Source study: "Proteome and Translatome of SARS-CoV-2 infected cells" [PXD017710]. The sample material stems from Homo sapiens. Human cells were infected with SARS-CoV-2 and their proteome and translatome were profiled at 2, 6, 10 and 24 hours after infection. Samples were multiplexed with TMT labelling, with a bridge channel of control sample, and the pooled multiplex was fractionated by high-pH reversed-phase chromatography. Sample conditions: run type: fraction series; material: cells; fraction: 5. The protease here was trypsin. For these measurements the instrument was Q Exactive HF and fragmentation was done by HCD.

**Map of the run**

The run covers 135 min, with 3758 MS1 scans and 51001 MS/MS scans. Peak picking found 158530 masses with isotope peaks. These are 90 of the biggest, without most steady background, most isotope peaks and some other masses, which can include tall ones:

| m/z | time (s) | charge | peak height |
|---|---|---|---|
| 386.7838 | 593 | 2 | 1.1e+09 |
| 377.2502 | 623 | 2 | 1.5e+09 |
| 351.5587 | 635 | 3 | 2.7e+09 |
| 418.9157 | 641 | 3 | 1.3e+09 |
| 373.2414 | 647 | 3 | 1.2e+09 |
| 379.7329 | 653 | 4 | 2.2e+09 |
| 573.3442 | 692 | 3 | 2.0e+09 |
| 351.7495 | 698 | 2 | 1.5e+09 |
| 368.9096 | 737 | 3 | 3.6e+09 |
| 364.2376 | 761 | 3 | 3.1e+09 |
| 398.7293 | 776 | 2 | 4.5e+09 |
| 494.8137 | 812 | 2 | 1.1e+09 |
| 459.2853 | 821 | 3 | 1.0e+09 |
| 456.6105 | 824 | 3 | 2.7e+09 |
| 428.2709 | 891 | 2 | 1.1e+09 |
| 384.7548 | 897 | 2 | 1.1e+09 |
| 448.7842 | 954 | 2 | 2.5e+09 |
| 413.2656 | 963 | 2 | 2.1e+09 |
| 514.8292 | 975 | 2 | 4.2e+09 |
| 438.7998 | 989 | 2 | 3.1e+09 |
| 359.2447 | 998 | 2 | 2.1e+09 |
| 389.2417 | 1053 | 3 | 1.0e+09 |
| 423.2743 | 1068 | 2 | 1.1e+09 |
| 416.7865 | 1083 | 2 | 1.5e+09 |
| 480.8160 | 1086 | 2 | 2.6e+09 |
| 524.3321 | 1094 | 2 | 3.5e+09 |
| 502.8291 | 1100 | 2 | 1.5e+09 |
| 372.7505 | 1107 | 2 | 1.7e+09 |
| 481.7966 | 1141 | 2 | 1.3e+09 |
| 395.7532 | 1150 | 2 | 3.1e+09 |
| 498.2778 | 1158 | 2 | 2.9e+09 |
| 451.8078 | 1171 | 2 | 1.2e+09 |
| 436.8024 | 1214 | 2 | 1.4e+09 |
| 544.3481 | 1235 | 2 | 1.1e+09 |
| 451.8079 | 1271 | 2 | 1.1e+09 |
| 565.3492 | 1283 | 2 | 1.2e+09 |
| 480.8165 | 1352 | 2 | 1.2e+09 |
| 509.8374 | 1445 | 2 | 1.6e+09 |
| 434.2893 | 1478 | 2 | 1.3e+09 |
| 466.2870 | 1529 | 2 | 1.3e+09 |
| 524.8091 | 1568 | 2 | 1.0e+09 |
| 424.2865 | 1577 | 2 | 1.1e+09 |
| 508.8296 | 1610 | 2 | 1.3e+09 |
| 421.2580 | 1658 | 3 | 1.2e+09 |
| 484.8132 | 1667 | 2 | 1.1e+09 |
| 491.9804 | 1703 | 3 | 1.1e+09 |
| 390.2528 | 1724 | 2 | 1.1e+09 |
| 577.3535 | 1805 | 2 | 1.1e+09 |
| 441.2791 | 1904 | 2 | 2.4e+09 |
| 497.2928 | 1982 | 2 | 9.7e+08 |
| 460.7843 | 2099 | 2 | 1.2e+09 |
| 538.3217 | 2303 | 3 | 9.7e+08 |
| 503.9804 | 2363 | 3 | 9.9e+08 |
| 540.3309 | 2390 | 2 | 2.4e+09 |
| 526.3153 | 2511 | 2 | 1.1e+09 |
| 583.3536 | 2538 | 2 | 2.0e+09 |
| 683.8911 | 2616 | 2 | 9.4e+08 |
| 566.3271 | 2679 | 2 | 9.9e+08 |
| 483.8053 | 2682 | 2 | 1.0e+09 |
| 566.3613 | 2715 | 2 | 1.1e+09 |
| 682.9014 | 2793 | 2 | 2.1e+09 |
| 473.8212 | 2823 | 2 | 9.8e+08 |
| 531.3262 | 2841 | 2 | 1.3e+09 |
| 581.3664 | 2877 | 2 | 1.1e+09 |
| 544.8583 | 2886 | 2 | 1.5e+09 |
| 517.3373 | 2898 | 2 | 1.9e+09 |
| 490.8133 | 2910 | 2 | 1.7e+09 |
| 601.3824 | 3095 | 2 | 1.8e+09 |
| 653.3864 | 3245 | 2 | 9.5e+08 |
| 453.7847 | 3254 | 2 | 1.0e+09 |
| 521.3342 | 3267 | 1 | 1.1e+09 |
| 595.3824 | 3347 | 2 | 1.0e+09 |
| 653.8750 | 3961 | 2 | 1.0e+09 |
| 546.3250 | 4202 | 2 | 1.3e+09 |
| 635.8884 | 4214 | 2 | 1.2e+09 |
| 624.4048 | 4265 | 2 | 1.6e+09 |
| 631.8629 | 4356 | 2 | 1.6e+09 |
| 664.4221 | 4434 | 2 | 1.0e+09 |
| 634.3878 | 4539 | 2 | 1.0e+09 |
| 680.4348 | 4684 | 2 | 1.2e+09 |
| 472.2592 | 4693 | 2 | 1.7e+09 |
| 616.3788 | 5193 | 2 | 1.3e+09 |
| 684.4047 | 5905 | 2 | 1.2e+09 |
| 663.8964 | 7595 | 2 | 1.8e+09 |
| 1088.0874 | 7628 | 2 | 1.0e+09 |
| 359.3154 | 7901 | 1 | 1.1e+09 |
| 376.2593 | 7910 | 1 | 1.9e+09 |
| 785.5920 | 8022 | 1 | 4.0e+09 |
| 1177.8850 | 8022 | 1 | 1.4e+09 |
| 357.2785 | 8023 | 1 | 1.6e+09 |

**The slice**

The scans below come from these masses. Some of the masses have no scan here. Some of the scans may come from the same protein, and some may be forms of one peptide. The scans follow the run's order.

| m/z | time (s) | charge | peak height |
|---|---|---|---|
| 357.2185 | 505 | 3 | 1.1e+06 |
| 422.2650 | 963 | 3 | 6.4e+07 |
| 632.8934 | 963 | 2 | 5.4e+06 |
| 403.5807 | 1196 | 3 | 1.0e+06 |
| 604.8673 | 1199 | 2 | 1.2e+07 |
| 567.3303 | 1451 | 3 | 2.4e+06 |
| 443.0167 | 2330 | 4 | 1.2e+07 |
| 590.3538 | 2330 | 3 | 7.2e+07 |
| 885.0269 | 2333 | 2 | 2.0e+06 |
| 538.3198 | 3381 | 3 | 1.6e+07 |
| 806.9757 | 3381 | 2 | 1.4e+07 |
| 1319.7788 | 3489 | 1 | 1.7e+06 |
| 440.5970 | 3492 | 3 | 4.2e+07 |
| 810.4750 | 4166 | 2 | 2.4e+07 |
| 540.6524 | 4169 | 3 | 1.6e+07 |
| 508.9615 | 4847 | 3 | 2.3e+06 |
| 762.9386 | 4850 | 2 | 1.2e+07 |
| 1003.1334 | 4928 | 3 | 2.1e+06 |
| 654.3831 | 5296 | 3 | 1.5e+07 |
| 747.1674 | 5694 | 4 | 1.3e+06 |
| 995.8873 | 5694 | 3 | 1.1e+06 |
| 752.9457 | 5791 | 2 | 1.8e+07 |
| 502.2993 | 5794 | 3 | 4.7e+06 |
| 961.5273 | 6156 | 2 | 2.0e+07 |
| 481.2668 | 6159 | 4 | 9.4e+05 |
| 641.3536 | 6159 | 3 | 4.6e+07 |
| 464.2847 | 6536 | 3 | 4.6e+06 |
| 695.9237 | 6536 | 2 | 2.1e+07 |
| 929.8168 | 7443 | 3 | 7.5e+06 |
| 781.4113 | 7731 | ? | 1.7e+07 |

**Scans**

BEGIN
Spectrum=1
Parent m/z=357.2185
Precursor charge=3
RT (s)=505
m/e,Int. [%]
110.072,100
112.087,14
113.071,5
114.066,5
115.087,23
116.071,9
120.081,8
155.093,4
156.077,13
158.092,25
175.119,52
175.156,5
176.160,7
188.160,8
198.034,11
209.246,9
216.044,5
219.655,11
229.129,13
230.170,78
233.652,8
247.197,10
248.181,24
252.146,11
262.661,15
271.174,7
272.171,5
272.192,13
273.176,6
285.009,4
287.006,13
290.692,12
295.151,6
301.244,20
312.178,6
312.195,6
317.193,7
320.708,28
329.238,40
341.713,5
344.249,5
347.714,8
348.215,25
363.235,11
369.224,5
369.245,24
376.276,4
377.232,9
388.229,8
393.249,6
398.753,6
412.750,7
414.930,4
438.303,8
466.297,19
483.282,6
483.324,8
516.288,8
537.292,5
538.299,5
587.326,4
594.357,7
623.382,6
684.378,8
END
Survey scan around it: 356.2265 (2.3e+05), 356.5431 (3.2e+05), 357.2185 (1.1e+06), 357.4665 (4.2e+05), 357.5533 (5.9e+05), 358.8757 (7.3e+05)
Candidate sequences:
1) (+229.16)-RPAGAAAAR (95%)
From: THAP domain-containing protein 11 (THAP11, Q96EK4)
Fragment annotation: 230.17 is tag ion; 175.12 is y1; 158.09 is y1-17; 466.30 is b2-17; 112.09 is R-17 immonium; 229.13 is y2-17; 377.23 is b6^2+; 516.29 is y6; 233.65 is b2-17^2+; 483.32 is b2; 684.38 is y8; 388.23 is y4; 594.36 is b4-17; 412.75 is b7^2+; 317.19 is y3; 341.71 is b5^2+; 587.33 is y7

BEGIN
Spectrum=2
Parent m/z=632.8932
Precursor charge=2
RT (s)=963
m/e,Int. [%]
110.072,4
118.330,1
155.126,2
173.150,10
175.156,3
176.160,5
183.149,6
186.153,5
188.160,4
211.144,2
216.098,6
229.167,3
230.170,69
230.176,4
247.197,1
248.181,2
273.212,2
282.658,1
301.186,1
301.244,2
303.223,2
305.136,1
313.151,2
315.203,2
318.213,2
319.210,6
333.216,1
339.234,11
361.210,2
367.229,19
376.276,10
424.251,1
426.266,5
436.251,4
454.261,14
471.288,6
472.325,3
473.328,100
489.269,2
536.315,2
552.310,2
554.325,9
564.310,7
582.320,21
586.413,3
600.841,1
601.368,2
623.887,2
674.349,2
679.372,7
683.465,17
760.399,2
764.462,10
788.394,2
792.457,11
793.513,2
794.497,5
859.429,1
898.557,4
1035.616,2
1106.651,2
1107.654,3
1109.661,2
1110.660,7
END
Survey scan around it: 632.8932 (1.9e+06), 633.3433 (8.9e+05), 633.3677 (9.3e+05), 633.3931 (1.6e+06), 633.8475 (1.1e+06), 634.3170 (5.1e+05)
Candidate sequences:
1) (+229.16)-HSQPIPK(+229.16) (99%)
From: Pirin (PIR, O00625)
Fragment annotation: 473.33 is y2; 230.17 is tag ion; 582.32 is b3; 367.23 is b1; 683.47 is y4; 454.26 is b2; 339.23 is a1; 792.46 is b5; 376.28 is y1; 764.46 is a5; 554.33 is a3; 564.31 is b3-18; 679.37 is b4; 183.15 is internal-PI-28; 216.10 is internal-SQ; 426.27 is a2; 794.50 is y5-17; 898.56 is y6; 110.07 is H immonium; 436.25 is b2-18; 586.41 is y3; 313.15 is internal-SQP; 211.14 is internal-PI; 623.89 is prec-18^2+

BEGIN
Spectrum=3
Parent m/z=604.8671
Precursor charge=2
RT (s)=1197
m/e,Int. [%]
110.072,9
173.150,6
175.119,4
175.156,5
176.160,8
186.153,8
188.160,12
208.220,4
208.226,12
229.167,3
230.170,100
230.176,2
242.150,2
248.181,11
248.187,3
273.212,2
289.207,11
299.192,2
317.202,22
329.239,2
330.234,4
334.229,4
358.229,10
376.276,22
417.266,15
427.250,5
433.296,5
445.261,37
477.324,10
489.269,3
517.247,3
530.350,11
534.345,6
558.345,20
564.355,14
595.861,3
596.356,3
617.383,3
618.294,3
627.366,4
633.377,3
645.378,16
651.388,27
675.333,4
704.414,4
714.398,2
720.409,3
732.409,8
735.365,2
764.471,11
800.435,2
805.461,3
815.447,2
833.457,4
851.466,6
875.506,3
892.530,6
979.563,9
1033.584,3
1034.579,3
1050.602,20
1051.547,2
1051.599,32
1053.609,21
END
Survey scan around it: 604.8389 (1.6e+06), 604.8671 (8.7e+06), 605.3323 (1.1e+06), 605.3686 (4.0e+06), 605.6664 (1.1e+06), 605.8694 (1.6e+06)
Candidate sequences:
1) (+229.16)-SQLSSTK(+229.16) (99%)
From: Translation initiation factor IF-2, mitochondrial (MTIF2, P46199) (or a close relative)
Fragment annotation: 230.17 is tag ion; 445.26 is b2; 651.39 is y4; 376.28 is y1; 317.20 is b1; 558.35 is b3; 645.38 is b4; 417.27 is a2; 564.36 is y3; 764.47 is y5; 530.35 is a3; 289.21 is a1; 477.32 is y2; 732.41 is b5; 892.53 is y6; 427.25 is b2-18; 833.46 is b6; 704.41 is a5; 627.37 is b4-18; 596.36 is prec-17^2+; 633.38 is y4-18; 617.38 is a4; 805.46 is a6; 875.51 is y6-17; 595.86 is prec-18^2+; 714.40 is b5-18; 815.45 is b6-18; 242.15 is internal-QL

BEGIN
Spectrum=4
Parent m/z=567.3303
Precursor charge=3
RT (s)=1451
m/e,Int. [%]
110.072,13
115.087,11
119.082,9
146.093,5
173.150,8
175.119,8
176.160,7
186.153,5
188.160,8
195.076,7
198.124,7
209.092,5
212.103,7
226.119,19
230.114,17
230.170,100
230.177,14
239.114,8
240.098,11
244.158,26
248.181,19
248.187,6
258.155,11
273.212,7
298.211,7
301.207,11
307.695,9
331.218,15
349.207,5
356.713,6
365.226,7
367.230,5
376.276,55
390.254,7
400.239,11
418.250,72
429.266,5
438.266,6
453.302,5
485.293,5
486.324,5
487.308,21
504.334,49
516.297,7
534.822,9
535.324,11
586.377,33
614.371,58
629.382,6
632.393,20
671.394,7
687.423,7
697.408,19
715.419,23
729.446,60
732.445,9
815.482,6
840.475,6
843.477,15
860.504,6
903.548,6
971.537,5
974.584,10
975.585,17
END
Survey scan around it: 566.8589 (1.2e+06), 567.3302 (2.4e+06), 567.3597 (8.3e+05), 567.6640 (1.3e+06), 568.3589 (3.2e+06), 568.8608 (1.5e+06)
Candidate sequences:
1) (+229.16)-TSPVTQQPQQK(+229.16) (99%)
From: Exonuclease 3'-5' domain-containing protein 2 (EXD2, Q9NVH0)
Fragment annotation: 230.17 is tag ion; 418.25 is b2; 729.45 is y4; 614.37 is b4; 376.28 is y1; 504.33 is y2; 586.38 is a4; 244.16 is y2-17^2+; 715.42 is b5; 487.31 is a3; 632.39 is y3; 697.41 is b5-18; 226.12 is internal-QP; 230.11 is internal-TQ; 331.22 is b1; 843.48 is b6; 400.24 is b2-18; 687.42 is a5; 365.23 is y4^2+; 390.25 is a2; 212.10 is internal-TQ-18; 198.12 is internal-QP-28; 815.48 is a6; 356.71 is y4-17^2+; 840.48 is y5-17; 971.54 is b7; 486.32 is y2-18

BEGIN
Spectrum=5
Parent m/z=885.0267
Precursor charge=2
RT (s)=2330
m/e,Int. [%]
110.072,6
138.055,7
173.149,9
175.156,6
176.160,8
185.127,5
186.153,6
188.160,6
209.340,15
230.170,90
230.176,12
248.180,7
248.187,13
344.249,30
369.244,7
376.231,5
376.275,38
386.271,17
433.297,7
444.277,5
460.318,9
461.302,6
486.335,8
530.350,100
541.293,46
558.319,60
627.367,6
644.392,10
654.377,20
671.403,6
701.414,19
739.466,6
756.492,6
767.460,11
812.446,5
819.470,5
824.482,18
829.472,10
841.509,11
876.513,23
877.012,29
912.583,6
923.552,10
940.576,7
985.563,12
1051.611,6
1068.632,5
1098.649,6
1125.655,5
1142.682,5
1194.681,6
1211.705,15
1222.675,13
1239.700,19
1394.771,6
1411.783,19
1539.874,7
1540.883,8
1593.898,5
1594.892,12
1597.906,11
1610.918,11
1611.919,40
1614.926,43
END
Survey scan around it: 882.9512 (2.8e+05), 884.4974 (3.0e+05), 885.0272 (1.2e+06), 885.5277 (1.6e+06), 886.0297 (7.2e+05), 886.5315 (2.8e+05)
Candidate sequences:
1) (+229.16)-RGDIIGVQGNPGK(+229.16) (99%)
From: Lysine--tRNA ligase (KARS1, Q15046)
Fragment annotation: 530.35 is y3; 230.17 is tag ion; 558.32 is b3; 541.29 is b3-17; 376.28 is y1; 877.01 is prec-17^2+ isotope; 876.51 is prec-17^2+; 654.38 is b4-17; 1239.70 is b10; 701.41 is y5; 824.48 is b6-17; 386.27 is b1; 1211.71 is a10; 1222.68 is b10-17; 985.56 is y8; 767.46 is b5-17; 841.51 is b6; 644.39 is y4; 829.47 is y6; 923.55 is b7-17; 433.30 is y2; 940.58 is b7; 912.58 is a7; 1051.61 is b8-17; 1098.65 is y9; 671.40 is b4; 627.37 is y4-17; 1125.66 is b9; 812.45 is y6-17; 1068.63 is b8

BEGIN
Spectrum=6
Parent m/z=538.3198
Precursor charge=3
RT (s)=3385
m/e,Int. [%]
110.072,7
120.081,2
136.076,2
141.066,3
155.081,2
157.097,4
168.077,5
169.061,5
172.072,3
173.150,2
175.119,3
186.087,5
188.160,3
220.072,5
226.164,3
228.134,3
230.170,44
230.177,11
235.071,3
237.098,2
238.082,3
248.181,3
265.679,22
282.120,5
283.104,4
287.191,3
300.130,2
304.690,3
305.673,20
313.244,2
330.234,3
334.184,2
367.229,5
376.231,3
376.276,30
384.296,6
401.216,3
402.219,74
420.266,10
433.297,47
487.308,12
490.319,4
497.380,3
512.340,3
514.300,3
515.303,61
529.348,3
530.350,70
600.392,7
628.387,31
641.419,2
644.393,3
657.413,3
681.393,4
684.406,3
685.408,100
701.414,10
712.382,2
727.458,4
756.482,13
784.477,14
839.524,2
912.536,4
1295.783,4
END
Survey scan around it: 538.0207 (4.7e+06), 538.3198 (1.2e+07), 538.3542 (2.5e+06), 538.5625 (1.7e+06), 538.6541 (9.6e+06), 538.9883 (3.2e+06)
Relative to scan 5, the neutral mass is about 156.10 Da lighter. Recurring here: that scan's y1, y2, y3, y4 and y5. Shifted by that mass: scan 5's b3 to 402.22 (b2 here), b4 to 515.30 (b3 here), b6 to 685.41 (b5 here), b7 to 784.48 (b6 here), b8 to 912.54 (b7 here).
Candidate sequences:
1) (+229.16)-GDIIGVQGNPGK(+229.16) (99%)
From: Lysine--tRNA ligase (KARS1, Q15046)
Fragment annotation: 685.41 is b5; 402.22 is b2; 530.35 is y3; 515.30 is b3; 433.30 is y2; 230.17 is tag ion; 628.39 is b4; 376.28 is y1; 265.68 is y3^2+; 784.48 is b6; 756.48 is a6; 487.31 is a3; 701.41 is y5; 600.39 is a4; 186.09 is internal-QG; 157.10 is internal-GV; 912.54 is b7; 172.07 is internal-GN; 644.39 is y4; 228.13 is internal-VQ; 657.41 is a5; 512.34 is y3-18; 287.19 is b1; 300.13 is internal-QGN; 155.08 is internal-PG

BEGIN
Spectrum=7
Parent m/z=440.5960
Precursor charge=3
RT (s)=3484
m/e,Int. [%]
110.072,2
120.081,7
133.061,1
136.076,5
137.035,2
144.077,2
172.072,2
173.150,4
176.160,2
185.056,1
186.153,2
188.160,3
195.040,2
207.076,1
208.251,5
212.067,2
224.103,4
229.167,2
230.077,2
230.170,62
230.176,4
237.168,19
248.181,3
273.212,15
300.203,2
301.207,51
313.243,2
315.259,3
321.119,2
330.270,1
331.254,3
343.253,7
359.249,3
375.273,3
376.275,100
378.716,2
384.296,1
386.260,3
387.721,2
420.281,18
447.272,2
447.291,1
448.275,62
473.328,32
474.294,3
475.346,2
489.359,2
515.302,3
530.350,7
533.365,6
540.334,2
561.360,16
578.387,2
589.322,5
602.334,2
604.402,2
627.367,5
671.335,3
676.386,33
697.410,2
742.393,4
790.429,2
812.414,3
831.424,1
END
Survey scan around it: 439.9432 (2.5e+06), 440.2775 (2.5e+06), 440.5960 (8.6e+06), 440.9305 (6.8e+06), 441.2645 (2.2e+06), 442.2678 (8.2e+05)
Candidate sequences:
1) (+229.16)-AFLDNGPK(+229.16) (99%)
From: Eukaryotic translation initiation factor 4 gamma 2 (EIF4G2, P78344)
Fragment annotation: 376.28 is y1; 230.17 is tag ion; 448.28 is b2; 301.21 is b1; 676.39 is b4; 473.33 is y2; 237.17 is y2^2+; 420.28 is a2; 561.36 is b3; 273.21 is a1; 120.08 is F immonium; 530.35 is y3; 533.37 is a3; 627.37 is y4-17; 742.39 is y5-17; 359.25 is y1-17; 790.43 is b5; 172.07 is internal-NG; 230.08 is internal-DN; 144.08 is internal-NG-28

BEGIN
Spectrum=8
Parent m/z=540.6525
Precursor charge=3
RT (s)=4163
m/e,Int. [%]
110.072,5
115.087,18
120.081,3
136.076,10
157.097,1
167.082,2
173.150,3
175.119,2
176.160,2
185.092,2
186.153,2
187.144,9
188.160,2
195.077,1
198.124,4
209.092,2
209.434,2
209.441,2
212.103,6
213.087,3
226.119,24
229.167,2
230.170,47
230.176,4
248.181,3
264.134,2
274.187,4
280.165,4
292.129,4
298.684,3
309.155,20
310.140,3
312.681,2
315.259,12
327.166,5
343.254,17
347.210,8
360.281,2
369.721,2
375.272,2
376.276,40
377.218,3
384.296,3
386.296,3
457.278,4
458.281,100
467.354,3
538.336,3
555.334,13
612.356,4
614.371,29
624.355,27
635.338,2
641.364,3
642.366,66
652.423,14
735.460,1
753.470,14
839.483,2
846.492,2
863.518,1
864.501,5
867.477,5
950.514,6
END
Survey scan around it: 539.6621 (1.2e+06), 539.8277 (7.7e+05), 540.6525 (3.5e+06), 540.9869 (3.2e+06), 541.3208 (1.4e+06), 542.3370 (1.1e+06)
Candidate sequences:
1) (+229.16)-LDPSPQTIYK(+229.16) (99%)
From: Eukaryotic translation initiation factor 4 gamma 2 (EIF4G2, P78344)
Fragment annotation: 458.28 is b2; 642.37 is b4; 230.17 is tag ion; 376.28 is y1; 614.37 is a4; 624.36 is b4-18; 226.12 is internal-PQ; 309.16 is internal-PQT-18; 343.25 is b1; 652.42 is y3; 753.47 is y4; 555.33 is b3; 315.26 is a1; 136.08 is Y immonium; 950.51 is b7-18; 867.48 is b6; 327.17 is internal-PQT; 864.50 is y5-17; 198.12 is internal-PQ-28; 213.09 is internal-DP; 839.48 is a6; 167.08 is internal-PS-18; 185.09 is internal-PS; 863.52 is y5-18; 735.46 is y4-18; 157.10 is internal-PS-28

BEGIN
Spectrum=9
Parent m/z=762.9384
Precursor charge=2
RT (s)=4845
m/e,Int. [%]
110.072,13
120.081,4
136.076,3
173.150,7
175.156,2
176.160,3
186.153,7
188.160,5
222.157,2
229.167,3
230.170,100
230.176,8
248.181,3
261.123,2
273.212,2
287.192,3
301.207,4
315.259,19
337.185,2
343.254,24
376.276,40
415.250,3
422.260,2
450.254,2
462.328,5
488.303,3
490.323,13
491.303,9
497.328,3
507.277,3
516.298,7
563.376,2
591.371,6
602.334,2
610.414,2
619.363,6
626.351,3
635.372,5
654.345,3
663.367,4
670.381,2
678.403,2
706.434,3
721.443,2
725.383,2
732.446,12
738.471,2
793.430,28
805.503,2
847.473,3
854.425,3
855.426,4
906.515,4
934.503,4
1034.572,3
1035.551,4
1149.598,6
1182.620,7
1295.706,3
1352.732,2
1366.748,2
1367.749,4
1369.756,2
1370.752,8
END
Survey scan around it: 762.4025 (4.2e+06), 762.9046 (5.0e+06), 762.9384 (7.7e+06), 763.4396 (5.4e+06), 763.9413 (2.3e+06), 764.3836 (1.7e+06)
Candidate sequences:
1) (+229.16)-LFTSDLQDK(+229.16) (99%)
From: Nucleoporin Nup37 (NUP37, Q8NFH4)
Fragment annotation: 230.17 is tag ion; 376.28 is y1; 793.43 is b5; 343.25 is b1; 315.26 is a1; 490.32 is b2; 732.45 is y4; 491.30 is y2; 1182.62 is y8; 619.36 is y3; 591.37 is b3; 1149.60 is b8; 462.33 is a2; 1035.55 is y7; 906.52 is b6; 120.08 is F immonium; 934.50 is y6; 1034.57 is b7; 847.47 is y5; 563.38 is a3; 602.33 is y3-17; 678.40 is b4
Probably co-isolated: (+229.16)-GYGFAEYMK(+229.16) (2+, m/z 762.40): 450.25 is b2; 507.28 is b3; 654.35 is b4; 670.38 is y3; 725.38 is b5; 854.43 is b6

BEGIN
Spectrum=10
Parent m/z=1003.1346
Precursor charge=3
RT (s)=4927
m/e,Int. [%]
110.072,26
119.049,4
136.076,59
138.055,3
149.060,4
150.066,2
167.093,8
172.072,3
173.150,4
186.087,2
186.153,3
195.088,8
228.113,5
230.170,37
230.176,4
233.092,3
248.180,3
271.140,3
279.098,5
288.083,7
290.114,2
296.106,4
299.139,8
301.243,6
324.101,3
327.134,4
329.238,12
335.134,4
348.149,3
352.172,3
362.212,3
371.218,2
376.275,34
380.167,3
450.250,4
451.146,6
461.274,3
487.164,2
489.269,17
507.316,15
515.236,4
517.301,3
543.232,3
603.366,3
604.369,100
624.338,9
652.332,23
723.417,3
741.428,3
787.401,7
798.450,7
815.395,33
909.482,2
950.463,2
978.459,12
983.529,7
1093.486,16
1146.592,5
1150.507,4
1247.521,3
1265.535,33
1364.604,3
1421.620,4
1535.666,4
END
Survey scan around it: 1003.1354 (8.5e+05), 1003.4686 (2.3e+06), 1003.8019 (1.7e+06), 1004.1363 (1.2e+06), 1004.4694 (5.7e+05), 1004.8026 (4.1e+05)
Candidate sequences:
1) (+229.16)-VC(+57.02)YYYDGDVGNYYYGQGHPMK(+229.16) (99%)
From: Histone deacetylase 1 (HDAC1, Q13547)
Fragment annotation: 604.37 is y3; 136.08 is Y immonium; 230.17 is tag ion; 376.28 is y1; 815.40 is b4; 1265.54 is b8; 110.07 is H immonium; 652.33 is b3; 489.27 is b2; 1093.49 is b6; 507.32 is y2; 329.24 is b1; 978.46 is b5; 624.34 is a3; 299.14 is internal-YY-28; 167.09 is internal-GH-28; 195.09 is internal-GH; 787.40 is a4; 798.45 is y5; 288.08 is internal-DGD; 983.53 is y7; 451.15 is internal-YDGD; 301.24 is a1; 279.10 is internal-YD; 1146.59 is y8; 327.13 is internal-YY; 296.11 is internal-C(+57.02)Y-28; 1535.67 is b11; 335.13 is internal-GNY; 1150.51 is b7; 1421.62 is b10; 1247.52 is b8-18; 723.42 is y4-18; 1364.60 is b9; 324.10 is internal-C(+57.02)Y; 741.43 is y4; 461.27 is a2; 271.14 is internal-VGN; 380.17 is internal-GQGH; 172.07 is internal-GN; 371.22 is y4^2+; 909.48 is y6-17; 487.16 is internal-C(+57.02)YY; 186.09 is internal-GQ; 950.46 is a5

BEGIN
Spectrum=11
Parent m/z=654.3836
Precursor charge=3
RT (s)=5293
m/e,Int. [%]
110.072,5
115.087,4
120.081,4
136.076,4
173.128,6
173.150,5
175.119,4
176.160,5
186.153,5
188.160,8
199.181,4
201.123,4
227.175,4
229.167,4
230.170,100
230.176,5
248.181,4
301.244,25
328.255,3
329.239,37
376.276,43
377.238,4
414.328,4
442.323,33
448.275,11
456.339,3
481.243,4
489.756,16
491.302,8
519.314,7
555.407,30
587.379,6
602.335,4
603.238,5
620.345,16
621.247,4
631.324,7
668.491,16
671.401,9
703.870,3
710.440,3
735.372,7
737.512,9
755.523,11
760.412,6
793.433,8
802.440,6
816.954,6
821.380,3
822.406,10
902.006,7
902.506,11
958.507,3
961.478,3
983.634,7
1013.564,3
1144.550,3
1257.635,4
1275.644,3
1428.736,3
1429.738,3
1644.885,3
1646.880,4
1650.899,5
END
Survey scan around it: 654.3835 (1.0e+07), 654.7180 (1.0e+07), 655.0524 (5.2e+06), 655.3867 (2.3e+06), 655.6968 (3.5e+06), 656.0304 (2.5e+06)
Candidate sequences:
1) (+229.16)-VIILSLDRSDEDK(+229.16) (99%)
From: Eukaryotic translation initiation factor 4 gamma 2 (EIF4G2, P78344)
Fragment annotation: 230.17 is tag ion; 376.28 is y1; 329.24 is b1; 442.32 is b2; 555.41 is b3; 301.24 is a1; 620.35 is y3; 489.76 is y6^2+; 668.49 is b4; 755.52 is b5; 822.41 is y5; 737.51 is b5-18; 671.40 is b10^2+; 793.43 is b12^2+; 491.30 is y2; 983.63 is b7; 735.37 is y4; 760.41 is y11^2+; 816.95 is y12^2+; 173.13 is internal-LS-28; 602.34 is y3-18; 199.18 is internal-II-28; 414.33 is a2; 227.18 is internal-II; 201.12 is internal-LS; 481.24 is y6-17^2+; 703.87 is y10^2+; 1275.64 is y9-18; 961.48 is y6-17

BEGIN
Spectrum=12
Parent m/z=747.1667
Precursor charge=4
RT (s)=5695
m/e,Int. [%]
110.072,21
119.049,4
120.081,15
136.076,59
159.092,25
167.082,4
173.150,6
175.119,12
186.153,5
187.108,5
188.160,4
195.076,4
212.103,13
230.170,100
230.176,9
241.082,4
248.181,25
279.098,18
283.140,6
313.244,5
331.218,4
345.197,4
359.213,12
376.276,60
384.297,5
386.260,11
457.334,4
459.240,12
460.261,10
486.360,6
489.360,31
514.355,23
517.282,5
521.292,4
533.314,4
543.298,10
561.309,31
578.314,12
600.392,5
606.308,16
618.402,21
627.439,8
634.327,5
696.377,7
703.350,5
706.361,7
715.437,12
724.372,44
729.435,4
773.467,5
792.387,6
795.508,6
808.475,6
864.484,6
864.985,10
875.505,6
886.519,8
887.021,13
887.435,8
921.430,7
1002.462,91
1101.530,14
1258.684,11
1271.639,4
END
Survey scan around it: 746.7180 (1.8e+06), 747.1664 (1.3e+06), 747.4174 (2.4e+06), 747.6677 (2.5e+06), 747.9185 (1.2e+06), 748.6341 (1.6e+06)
Candidate sequences:
1) (+229.16)-ETTYYDVLGVK(+229.16)PNATQEELK(+229.16) (99%)
From: DnaJ homolog subfamily A member 1 (DNAJA1, P31689)
Fragment annotation: 230.17 is tag ion; 1002.46 is b6; 376.28 is y1; 136.08 is Y immonium; 724.37 is b4; 489.36 is y2; 561.31 is b3; 514.36 is internal-GVK(+229.16); 618.40 is y3; 279.10 is internal-YD; 1101.53 is b7; 887.02 is y12^2+ isotope; 212.10 is internal-PN; 359.21 is b1; 1258.68 is y9; 864.99 is b11^2+ isotope; 460.26 is b2; 543.30 is b3-18; 627.44 is internal-LGVK(+229.16); 887.44 is b5; 886.52 is y12^2+; 706.36 is b4-18; 696.38 is a4; 808.48 is y10^2+; 864.48 is b11^2+; 283.14 is internal-PNA; 875.51 is y5; 600.39 is y3-18; 331.22 is a1; 457.33 is internal-VK(+229.16); 729.44 is y4-18; 533.31 is a3; 1271.64 is b9

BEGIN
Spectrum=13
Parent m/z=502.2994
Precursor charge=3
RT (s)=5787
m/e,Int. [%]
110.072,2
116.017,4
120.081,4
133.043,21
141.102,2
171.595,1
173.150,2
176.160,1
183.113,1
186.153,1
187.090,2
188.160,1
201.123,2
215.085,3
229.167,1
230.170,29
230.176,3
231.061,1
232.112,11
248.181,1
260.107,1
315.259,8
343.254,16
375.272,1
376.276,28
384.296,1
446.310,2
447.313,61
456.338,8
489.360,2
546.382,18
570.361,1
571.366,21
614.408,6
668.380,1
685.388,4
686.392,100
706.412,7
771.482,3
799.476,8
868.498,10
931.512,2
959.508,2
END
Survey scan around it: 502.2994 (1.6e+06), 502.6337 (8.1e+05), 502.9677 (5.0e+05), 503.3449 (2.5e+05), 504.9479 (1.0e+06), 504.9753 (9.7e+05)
Candidate sequences:
1) (+229.16)-ILDDIC(+57.02)VAK(+229.16) (99%)
From: Lysine--tRNA ligase (KARS1, Q15046)
Fragment annotation: 686.39 is b4; 447.31 is y2; 230.17 is tag ion; 376.28 is y1; 133.04 is C(cam) immonium; 571.37 is b3; 546.38 is y3; 343.25 is b1; 232.11 is internal-C(+57.02)V-28; 315.26 is a1; 799.48 is b5; 456.34 is b2; 706.41 is y4; 771.48 is a5; 931.51 is a6; 959.51 is b6; 260.11 is internal-C(+57.02)V; 668.38 is b4-18; 231.06 is internal-DD

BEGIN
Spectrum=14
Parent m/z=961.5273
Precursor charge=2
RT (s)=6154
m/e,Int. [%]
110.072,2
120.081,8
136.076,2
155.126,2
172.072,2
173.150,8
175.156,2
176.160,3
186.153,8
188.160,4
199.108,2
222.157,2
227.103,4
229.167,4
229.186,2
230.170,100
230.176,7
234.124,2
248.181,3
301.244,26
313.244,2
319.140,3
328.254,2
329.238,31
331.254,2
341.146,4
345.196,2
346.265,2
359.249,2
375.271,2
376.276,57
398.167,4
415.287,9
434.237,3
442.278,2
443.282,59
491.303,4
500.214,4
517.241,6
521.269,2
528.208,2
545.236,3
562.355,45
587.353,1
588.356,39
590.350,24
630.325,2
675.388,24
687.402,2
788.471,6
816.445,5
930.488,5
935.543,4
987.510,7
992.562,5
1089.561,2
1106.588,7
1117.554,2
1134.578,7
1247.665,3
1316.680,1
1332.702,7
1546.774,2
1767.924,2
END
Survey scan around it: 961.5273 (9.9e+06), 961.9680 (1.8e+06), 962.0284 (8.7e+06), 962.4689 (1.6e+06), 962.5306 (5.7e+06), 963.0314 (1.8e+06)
Candidate sequences:
1) (+229.16)-VNFPENGFLSPDK(+229.16) (99%)
From: DnaJ homolog subfamily A member 1 (DNAJA1, P31689)
Fragment annotation: 230.17 is tag ion; 443.28 is b2; 376.28 is y1; 562.36 is a3; 588.36 is y3; 329.24 is b1; 301.24 is a1; 590.35 is b3; 675.39 is y4; 415.29 is a2; 120.08 is F immonium; 987.51 is b7; 1332.70 is y10; 1106.59 is a8; 1134.58 is b8; 788.47 is y5; 816.45 is b5; 930.49 is b6; 992.56 is y7; 227.10 is internal-PE; 341.15 is internal-PEN; 491.30 is y2; 398.17 is internal-PENG; 935.54 is y6; 1247.67 is b9; 545.24 is internal-PENGF; 319.14 is internal-NGF; 199.11 is internal-PE-28; 687.40 is b4; 1546.77 is b12; 172.07 is internal-NG; 1117.55 is b8-17; 359.25 is y1-17; 1316.68 is b10-18

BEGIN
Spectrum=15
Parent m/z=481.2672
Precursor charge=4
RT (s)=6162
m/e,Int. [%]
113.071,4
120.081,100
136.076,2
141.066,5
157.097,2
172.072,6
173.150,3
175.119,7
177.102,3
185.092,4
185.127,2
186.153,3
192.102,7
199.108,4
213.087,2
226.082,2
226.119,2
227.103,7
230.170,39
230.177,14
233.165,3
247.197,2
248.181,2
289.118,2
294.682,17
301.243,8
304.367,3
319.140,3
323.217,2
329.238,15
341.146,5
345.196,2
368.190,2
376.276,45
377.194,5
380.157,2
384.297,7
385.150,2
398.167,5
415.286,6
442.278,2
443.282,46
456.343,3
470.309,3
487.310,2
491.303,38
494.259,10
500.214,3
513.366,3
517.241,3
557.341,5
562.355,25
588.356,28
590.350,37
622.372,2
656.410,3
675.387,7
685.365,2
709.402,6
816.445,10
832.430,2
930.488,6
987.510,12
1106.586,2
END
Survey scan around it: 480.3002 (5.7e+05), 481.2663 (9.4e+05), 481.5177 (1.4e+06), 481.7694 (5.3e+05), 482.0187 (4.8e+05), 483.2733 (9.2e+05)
The same neutral mass as scan 14, in a different charge state and at about the same time. The peaks in common include that scan's b3, b5, b6, b7, y1, y2, y3 and y4.
Candidate sequences:
1) (+229.16)-VNFPENGFLSPDK(+229.16) (99%)
From: DnaJ homolog subfamily A member 1 (DNAJA1, P31689)
Fragment annotation: 120.08 is F immonium; 443.28 is b2; 376.28 is y1; 230.17 is tag ion; 491.30 is y2; 590.35 is b3; 588.36 is y3; 562.36 is a3; 294.68 is y3^2+; 329.24 is b1; 987.51 is b7; 816.45 is b5; 301.24 is a1; 227.10 is internal-PE; 675.39 is y4; 172.07 is internal-NG; 930.49 is b6; 415.29 is a2; 398.17 is internal-PENG; 341.15 is internal-PEN; 199.11 is internal-PE-28; 185.09 is internal-SP; 319.14 is internal-NGF; 213.09 is internal-PD; 157.10 is internal-SP-28

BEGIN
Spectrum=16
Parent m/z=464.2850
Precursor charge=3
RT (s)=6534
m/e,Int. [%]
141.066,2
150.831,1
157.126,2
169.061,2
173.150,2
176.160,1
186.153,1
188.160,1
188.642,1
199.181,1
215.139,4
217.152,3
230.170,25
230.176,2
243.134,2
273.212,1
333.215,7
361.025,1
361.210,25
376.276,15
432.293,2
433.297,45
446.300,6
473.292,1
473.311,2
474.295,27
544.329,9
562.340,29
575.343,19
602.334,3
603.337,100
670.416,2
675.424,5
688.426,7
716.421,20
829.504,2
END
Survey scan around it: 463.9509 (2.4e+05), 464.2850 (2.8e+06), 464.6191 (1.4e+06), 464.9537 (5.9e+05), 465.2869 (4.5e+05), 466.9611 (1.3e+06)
Candidate sequences:
1) (+229.16)-MLEILEGK(+229.16) (99%)
From: Eukaryotic translation initiation factor 4 gamma 2 (EIF4G2, P78344)
Fragment annotation: 603.34 is b3; 433.30 is y2; 562.34 is y3; 474.30 is b2; 361.21 is b1; 230.17 is tag ion; 716.42 is b4; 575.34 is a3; 376.28 is y1; 544.33 is y3-18; 333.22 is a1; 688.43 is a4; 446.30 is a2; 675.42 is y4; 215.14 is internal-LE-28; 217.15 is y2^2+; 243.13 is internal-LE; 829.50 is b5; 188.64 is y1^2+

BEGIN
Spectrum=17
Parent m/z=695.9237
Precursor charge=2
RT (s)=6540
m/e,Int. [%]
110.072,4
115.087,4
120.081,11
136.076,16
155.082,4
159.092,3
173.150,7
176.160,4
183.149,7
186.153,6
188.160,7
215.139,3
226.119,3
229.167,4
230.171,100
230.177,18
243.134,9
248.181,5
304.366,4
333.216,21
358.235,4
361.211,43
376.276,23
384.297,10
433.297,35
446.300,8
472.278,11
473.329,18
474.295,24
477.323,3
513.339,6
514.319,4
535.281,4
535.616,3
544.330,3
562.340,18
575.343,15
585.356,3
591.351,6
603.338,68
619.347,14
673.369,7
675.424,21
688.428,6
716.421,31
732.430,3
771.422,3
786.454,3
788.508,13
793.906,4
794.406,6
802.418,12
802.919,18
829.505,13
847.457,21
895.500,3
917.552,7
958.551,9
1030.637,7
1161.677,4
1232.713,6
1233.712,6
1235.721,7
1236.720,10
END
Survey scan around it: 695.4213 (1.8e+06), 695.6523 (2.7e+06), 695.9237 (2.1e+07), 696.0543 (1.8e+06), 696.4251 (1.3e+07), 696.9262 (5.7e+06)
Same neutral mass as scan 16, at another charge and at about the same time. Shared peaks include scan 16's b2, b3, b4, b5, y1, y2, y3 and y4.
Candidate sequences:
1) (+229.16)-MLEILEGK(+229.16) (99%)
From: Eukaryotic translation initiation factor 4 gamma 2 (EIF4G2, P78344)
Fragment annotation: 230.17 is tag ion; 603.34 is b3; 361.21 is b1; 433.30 is y2; 716.42 is b4; 474.30 is b2; 376.28 is y1; 333.22 is a1; 675.42 is y4; 562.34 is y3; 575.34 is a3; 829.51 is b5; 788.51 is y5; 243.13 is internal-LE; 958.55 is b6; 446.30 is a2; 917.55 is y6; 1030.64 is y7; 688.43 is a4; 544.33 is y3-18; 215.14 is internal-LE-28

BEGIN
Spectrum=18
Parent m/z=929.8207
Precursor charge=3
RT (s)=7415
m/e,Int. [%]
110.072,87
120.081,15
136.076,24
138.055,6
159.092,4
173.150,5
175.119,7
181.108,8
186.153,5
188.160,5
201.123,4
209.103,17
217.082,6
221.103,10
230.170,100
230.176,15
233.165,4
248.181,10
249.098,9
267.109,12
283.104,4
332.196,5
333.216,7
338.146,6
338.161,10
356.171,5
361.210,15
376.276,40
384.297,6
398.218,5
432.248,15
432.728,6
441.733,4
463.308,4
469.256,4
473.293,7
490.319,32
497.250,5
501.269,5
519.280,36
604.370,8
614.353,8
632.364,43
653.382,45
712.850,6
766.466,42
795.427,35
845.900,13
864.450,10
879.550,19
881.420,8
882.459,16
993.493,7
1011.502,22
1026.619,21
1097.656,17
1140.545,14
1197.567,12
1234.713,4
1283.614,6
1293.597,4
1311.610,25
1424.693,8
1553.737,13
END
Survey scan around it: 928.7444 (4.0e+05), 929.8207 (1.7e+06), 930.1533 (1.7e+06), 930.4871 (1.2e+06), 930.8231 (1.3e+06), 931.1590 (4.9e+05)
Candidate sequences:
1) (+229.16)-MASIYSEEGNIEHAFILYNK(+229.16) (99%)
From: STAM-binding protein (STAMBP, O95630)
Fragment annotation: 230.17 is tag ion; 110.07 is H immonium; 653.38 is y3; 632.36 is b4; 766.47 is y4; 376.28 is y1; 519.28 is b3; 795.43 is b5; 490.32 is y2; 1311.61 is b10; 136.08 is Y immonium; 1011.50 is b7; 1026.62 is y6; 879.55 is y5; 209.10 is internal-HA; 1097.66 is y7; 882.46 is b6; 120.08 is F immonium; 432.25 is b2; 361.21 is b1; 1140.55 is b8; 1553.74 is b12; 845.90 is b13^2+; 267.11 is internal-EH; 1197.57 is b9; 864.45 is b6-18; 249.10 is internal-EH-18; 881.42 is b14^2+; 181.11 is internal-HA-28; 604.37 is a4; 614.35 is b4-18; 1424.69 is b11; 473.29 is y2-17; 993.49 is b7-18; 333.22 is a1; 1283.61 is a10; 217.08 is internal-SE; 338.15 is internal-EHA; 332.20 is internal-AFI; 501.27 is b3-18; 356.17 is internal-HAF; 201.12 is internal-SI; 1293.60 is b10-18; 1234.71 is y8; 469.26 is internal-HAFI

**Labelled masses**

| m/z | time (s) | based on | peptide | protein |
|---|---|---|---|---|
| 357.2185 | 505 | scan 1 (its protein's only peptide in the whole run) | (+229.16)-RPAGAAAAR | THAP11 (rests on one peptide) |
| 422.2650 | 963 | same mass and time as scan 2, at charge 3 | (+229.16)-HSQPIPK(+229.16) | PIR |
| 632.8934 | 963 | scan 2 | (+229.16)-HSQPIPK(+229.16) | PIR |
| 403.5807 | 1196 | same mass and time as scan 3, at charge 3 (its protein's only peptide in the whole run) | (+229.16)-SQLSSTK(+229.16) | MTIF2 (or a close relative) (rests on one peptide) |
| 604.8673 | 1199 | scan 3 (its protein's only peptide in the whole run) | (+229.16)-SQLSSTK(+229.16) | MTIF2 (or a close relative) (rests on one peptide) |
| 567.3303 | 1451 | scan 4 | (+229.16)-TSPVTQQPQQK(+229.16) | EXD2 |
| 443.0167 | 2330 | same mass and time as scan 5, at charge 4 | (+229.16)-RGDIIGVQGNPGK(+229.16) | KARS1 |
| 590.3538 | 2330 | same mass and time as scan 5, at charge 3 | (+229.16)-RGDIIGVQGNPGK(+229.16) | KARS1 |
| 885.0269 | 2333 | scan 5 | (+229.16)-RGDIIGVQGNPGK(+229.16) | KARS1 |
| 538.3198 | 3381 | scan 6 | (+229.16)-GDIIGVQGNPGK(+229.16) | KARS1 |
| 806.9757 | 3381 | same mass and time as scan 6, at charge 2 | (+229.16)-GDIIGVQGNPGK(+229.16) | KARS1 |
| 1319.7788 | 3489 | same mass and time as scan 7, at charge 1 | (+229.16)-AFLDNGPK(+229.16) | EIF4G2 |
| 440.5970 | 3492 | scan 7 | (+229.16)-AFLDNGPK(+229.16) | EIF4G2 |
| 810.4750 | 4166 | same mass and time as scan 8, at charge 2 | (+229.16)-LDPSPQTIYK(+229.16) | EIF4G2 |
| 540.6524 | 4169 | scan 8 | (+229.16)-LDPSPQTIYK(+229.16) | EIF4G2 |
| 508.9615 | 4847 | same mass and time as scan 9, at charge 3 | (+229.16)-LFTSDLQDK(+229.16) | NUP37 |
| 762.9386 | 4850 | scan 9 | (+229.16)-LFTSDLQDK(+229.16) | NUP37 |
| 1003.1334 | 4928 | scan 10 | (+229.16)-VC(+57.02)YYYDGDVGNYYYGQGHPMK(+229.16) | HDAC1 |
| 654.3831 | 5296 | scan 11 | (+229.16)-VIILSLDRSDEDK(+229.16) | EIF4G2 |
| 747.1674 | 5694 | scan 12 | (+229.16)-ETTYYDVLGVK(+229.16)PNATQEELK(+229.16) | DNAJA1 |
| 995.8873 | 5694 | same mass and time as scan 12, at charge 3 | (+229.16)-ETTYYDVLGVK(+229.16)PNATQEELK(+229.16) | DNAJA1 |
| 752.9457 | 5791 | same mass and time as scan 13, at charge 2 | (+229.16)-ILDDIC(+57.02)VAK(+229.16) | KARS1 |
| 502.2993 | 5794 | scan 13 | (+229.16)-ILDDIC(+57.02)VAK(+229.16) | KARS1 |
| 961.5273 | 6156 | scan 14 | (+229.16)-VNFPENGFLSPDK(+229.16) | DNAJA1 |
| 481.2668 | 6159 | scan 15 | (+229.16)-VNFPENGFLSPDK(+229.16) | DNAJA1 |
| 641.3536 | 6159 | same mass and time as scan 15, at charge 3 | (+229.16)-VNFPENGFLSPDK(+229.16) | DNAJA1 |
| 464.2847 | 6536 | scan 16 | (+229.16)-MLEILEGK(+229.16) | EIF4G2 |
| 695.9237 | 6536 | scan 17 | (+229.16)-MLEILEGK(+229.16) | EIF4G2 |
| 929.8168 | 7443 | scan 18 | (+229.16)-MASIYSEEGNIEHAFILYNK(+229.16) | STAMBP |
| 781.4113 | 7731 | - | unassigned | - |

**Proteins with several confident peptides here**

- Scans 5, 6 and 13: 3 peptides of Lysine--tRNA ligase (KARS1, Q15046). These scans cover residues 178-190 and 422-430 of its 597 residues.
- Scans 7, 8, 11, 16 and 17: 4 peptides of Eukaryotic translation initiation factor 4 gamma 2 (EIF4G2, P78344). These scans cover residues 314-321, 585-597, 715-722 and 743-752 of its 907 residues.
- Scans 12, 14 and 15: 2 peptides of DnaJ homolog subfamily A member 1 (DNAJA1, P31689). These scans cover residues 4-23 and 326-338 of its 397 residues.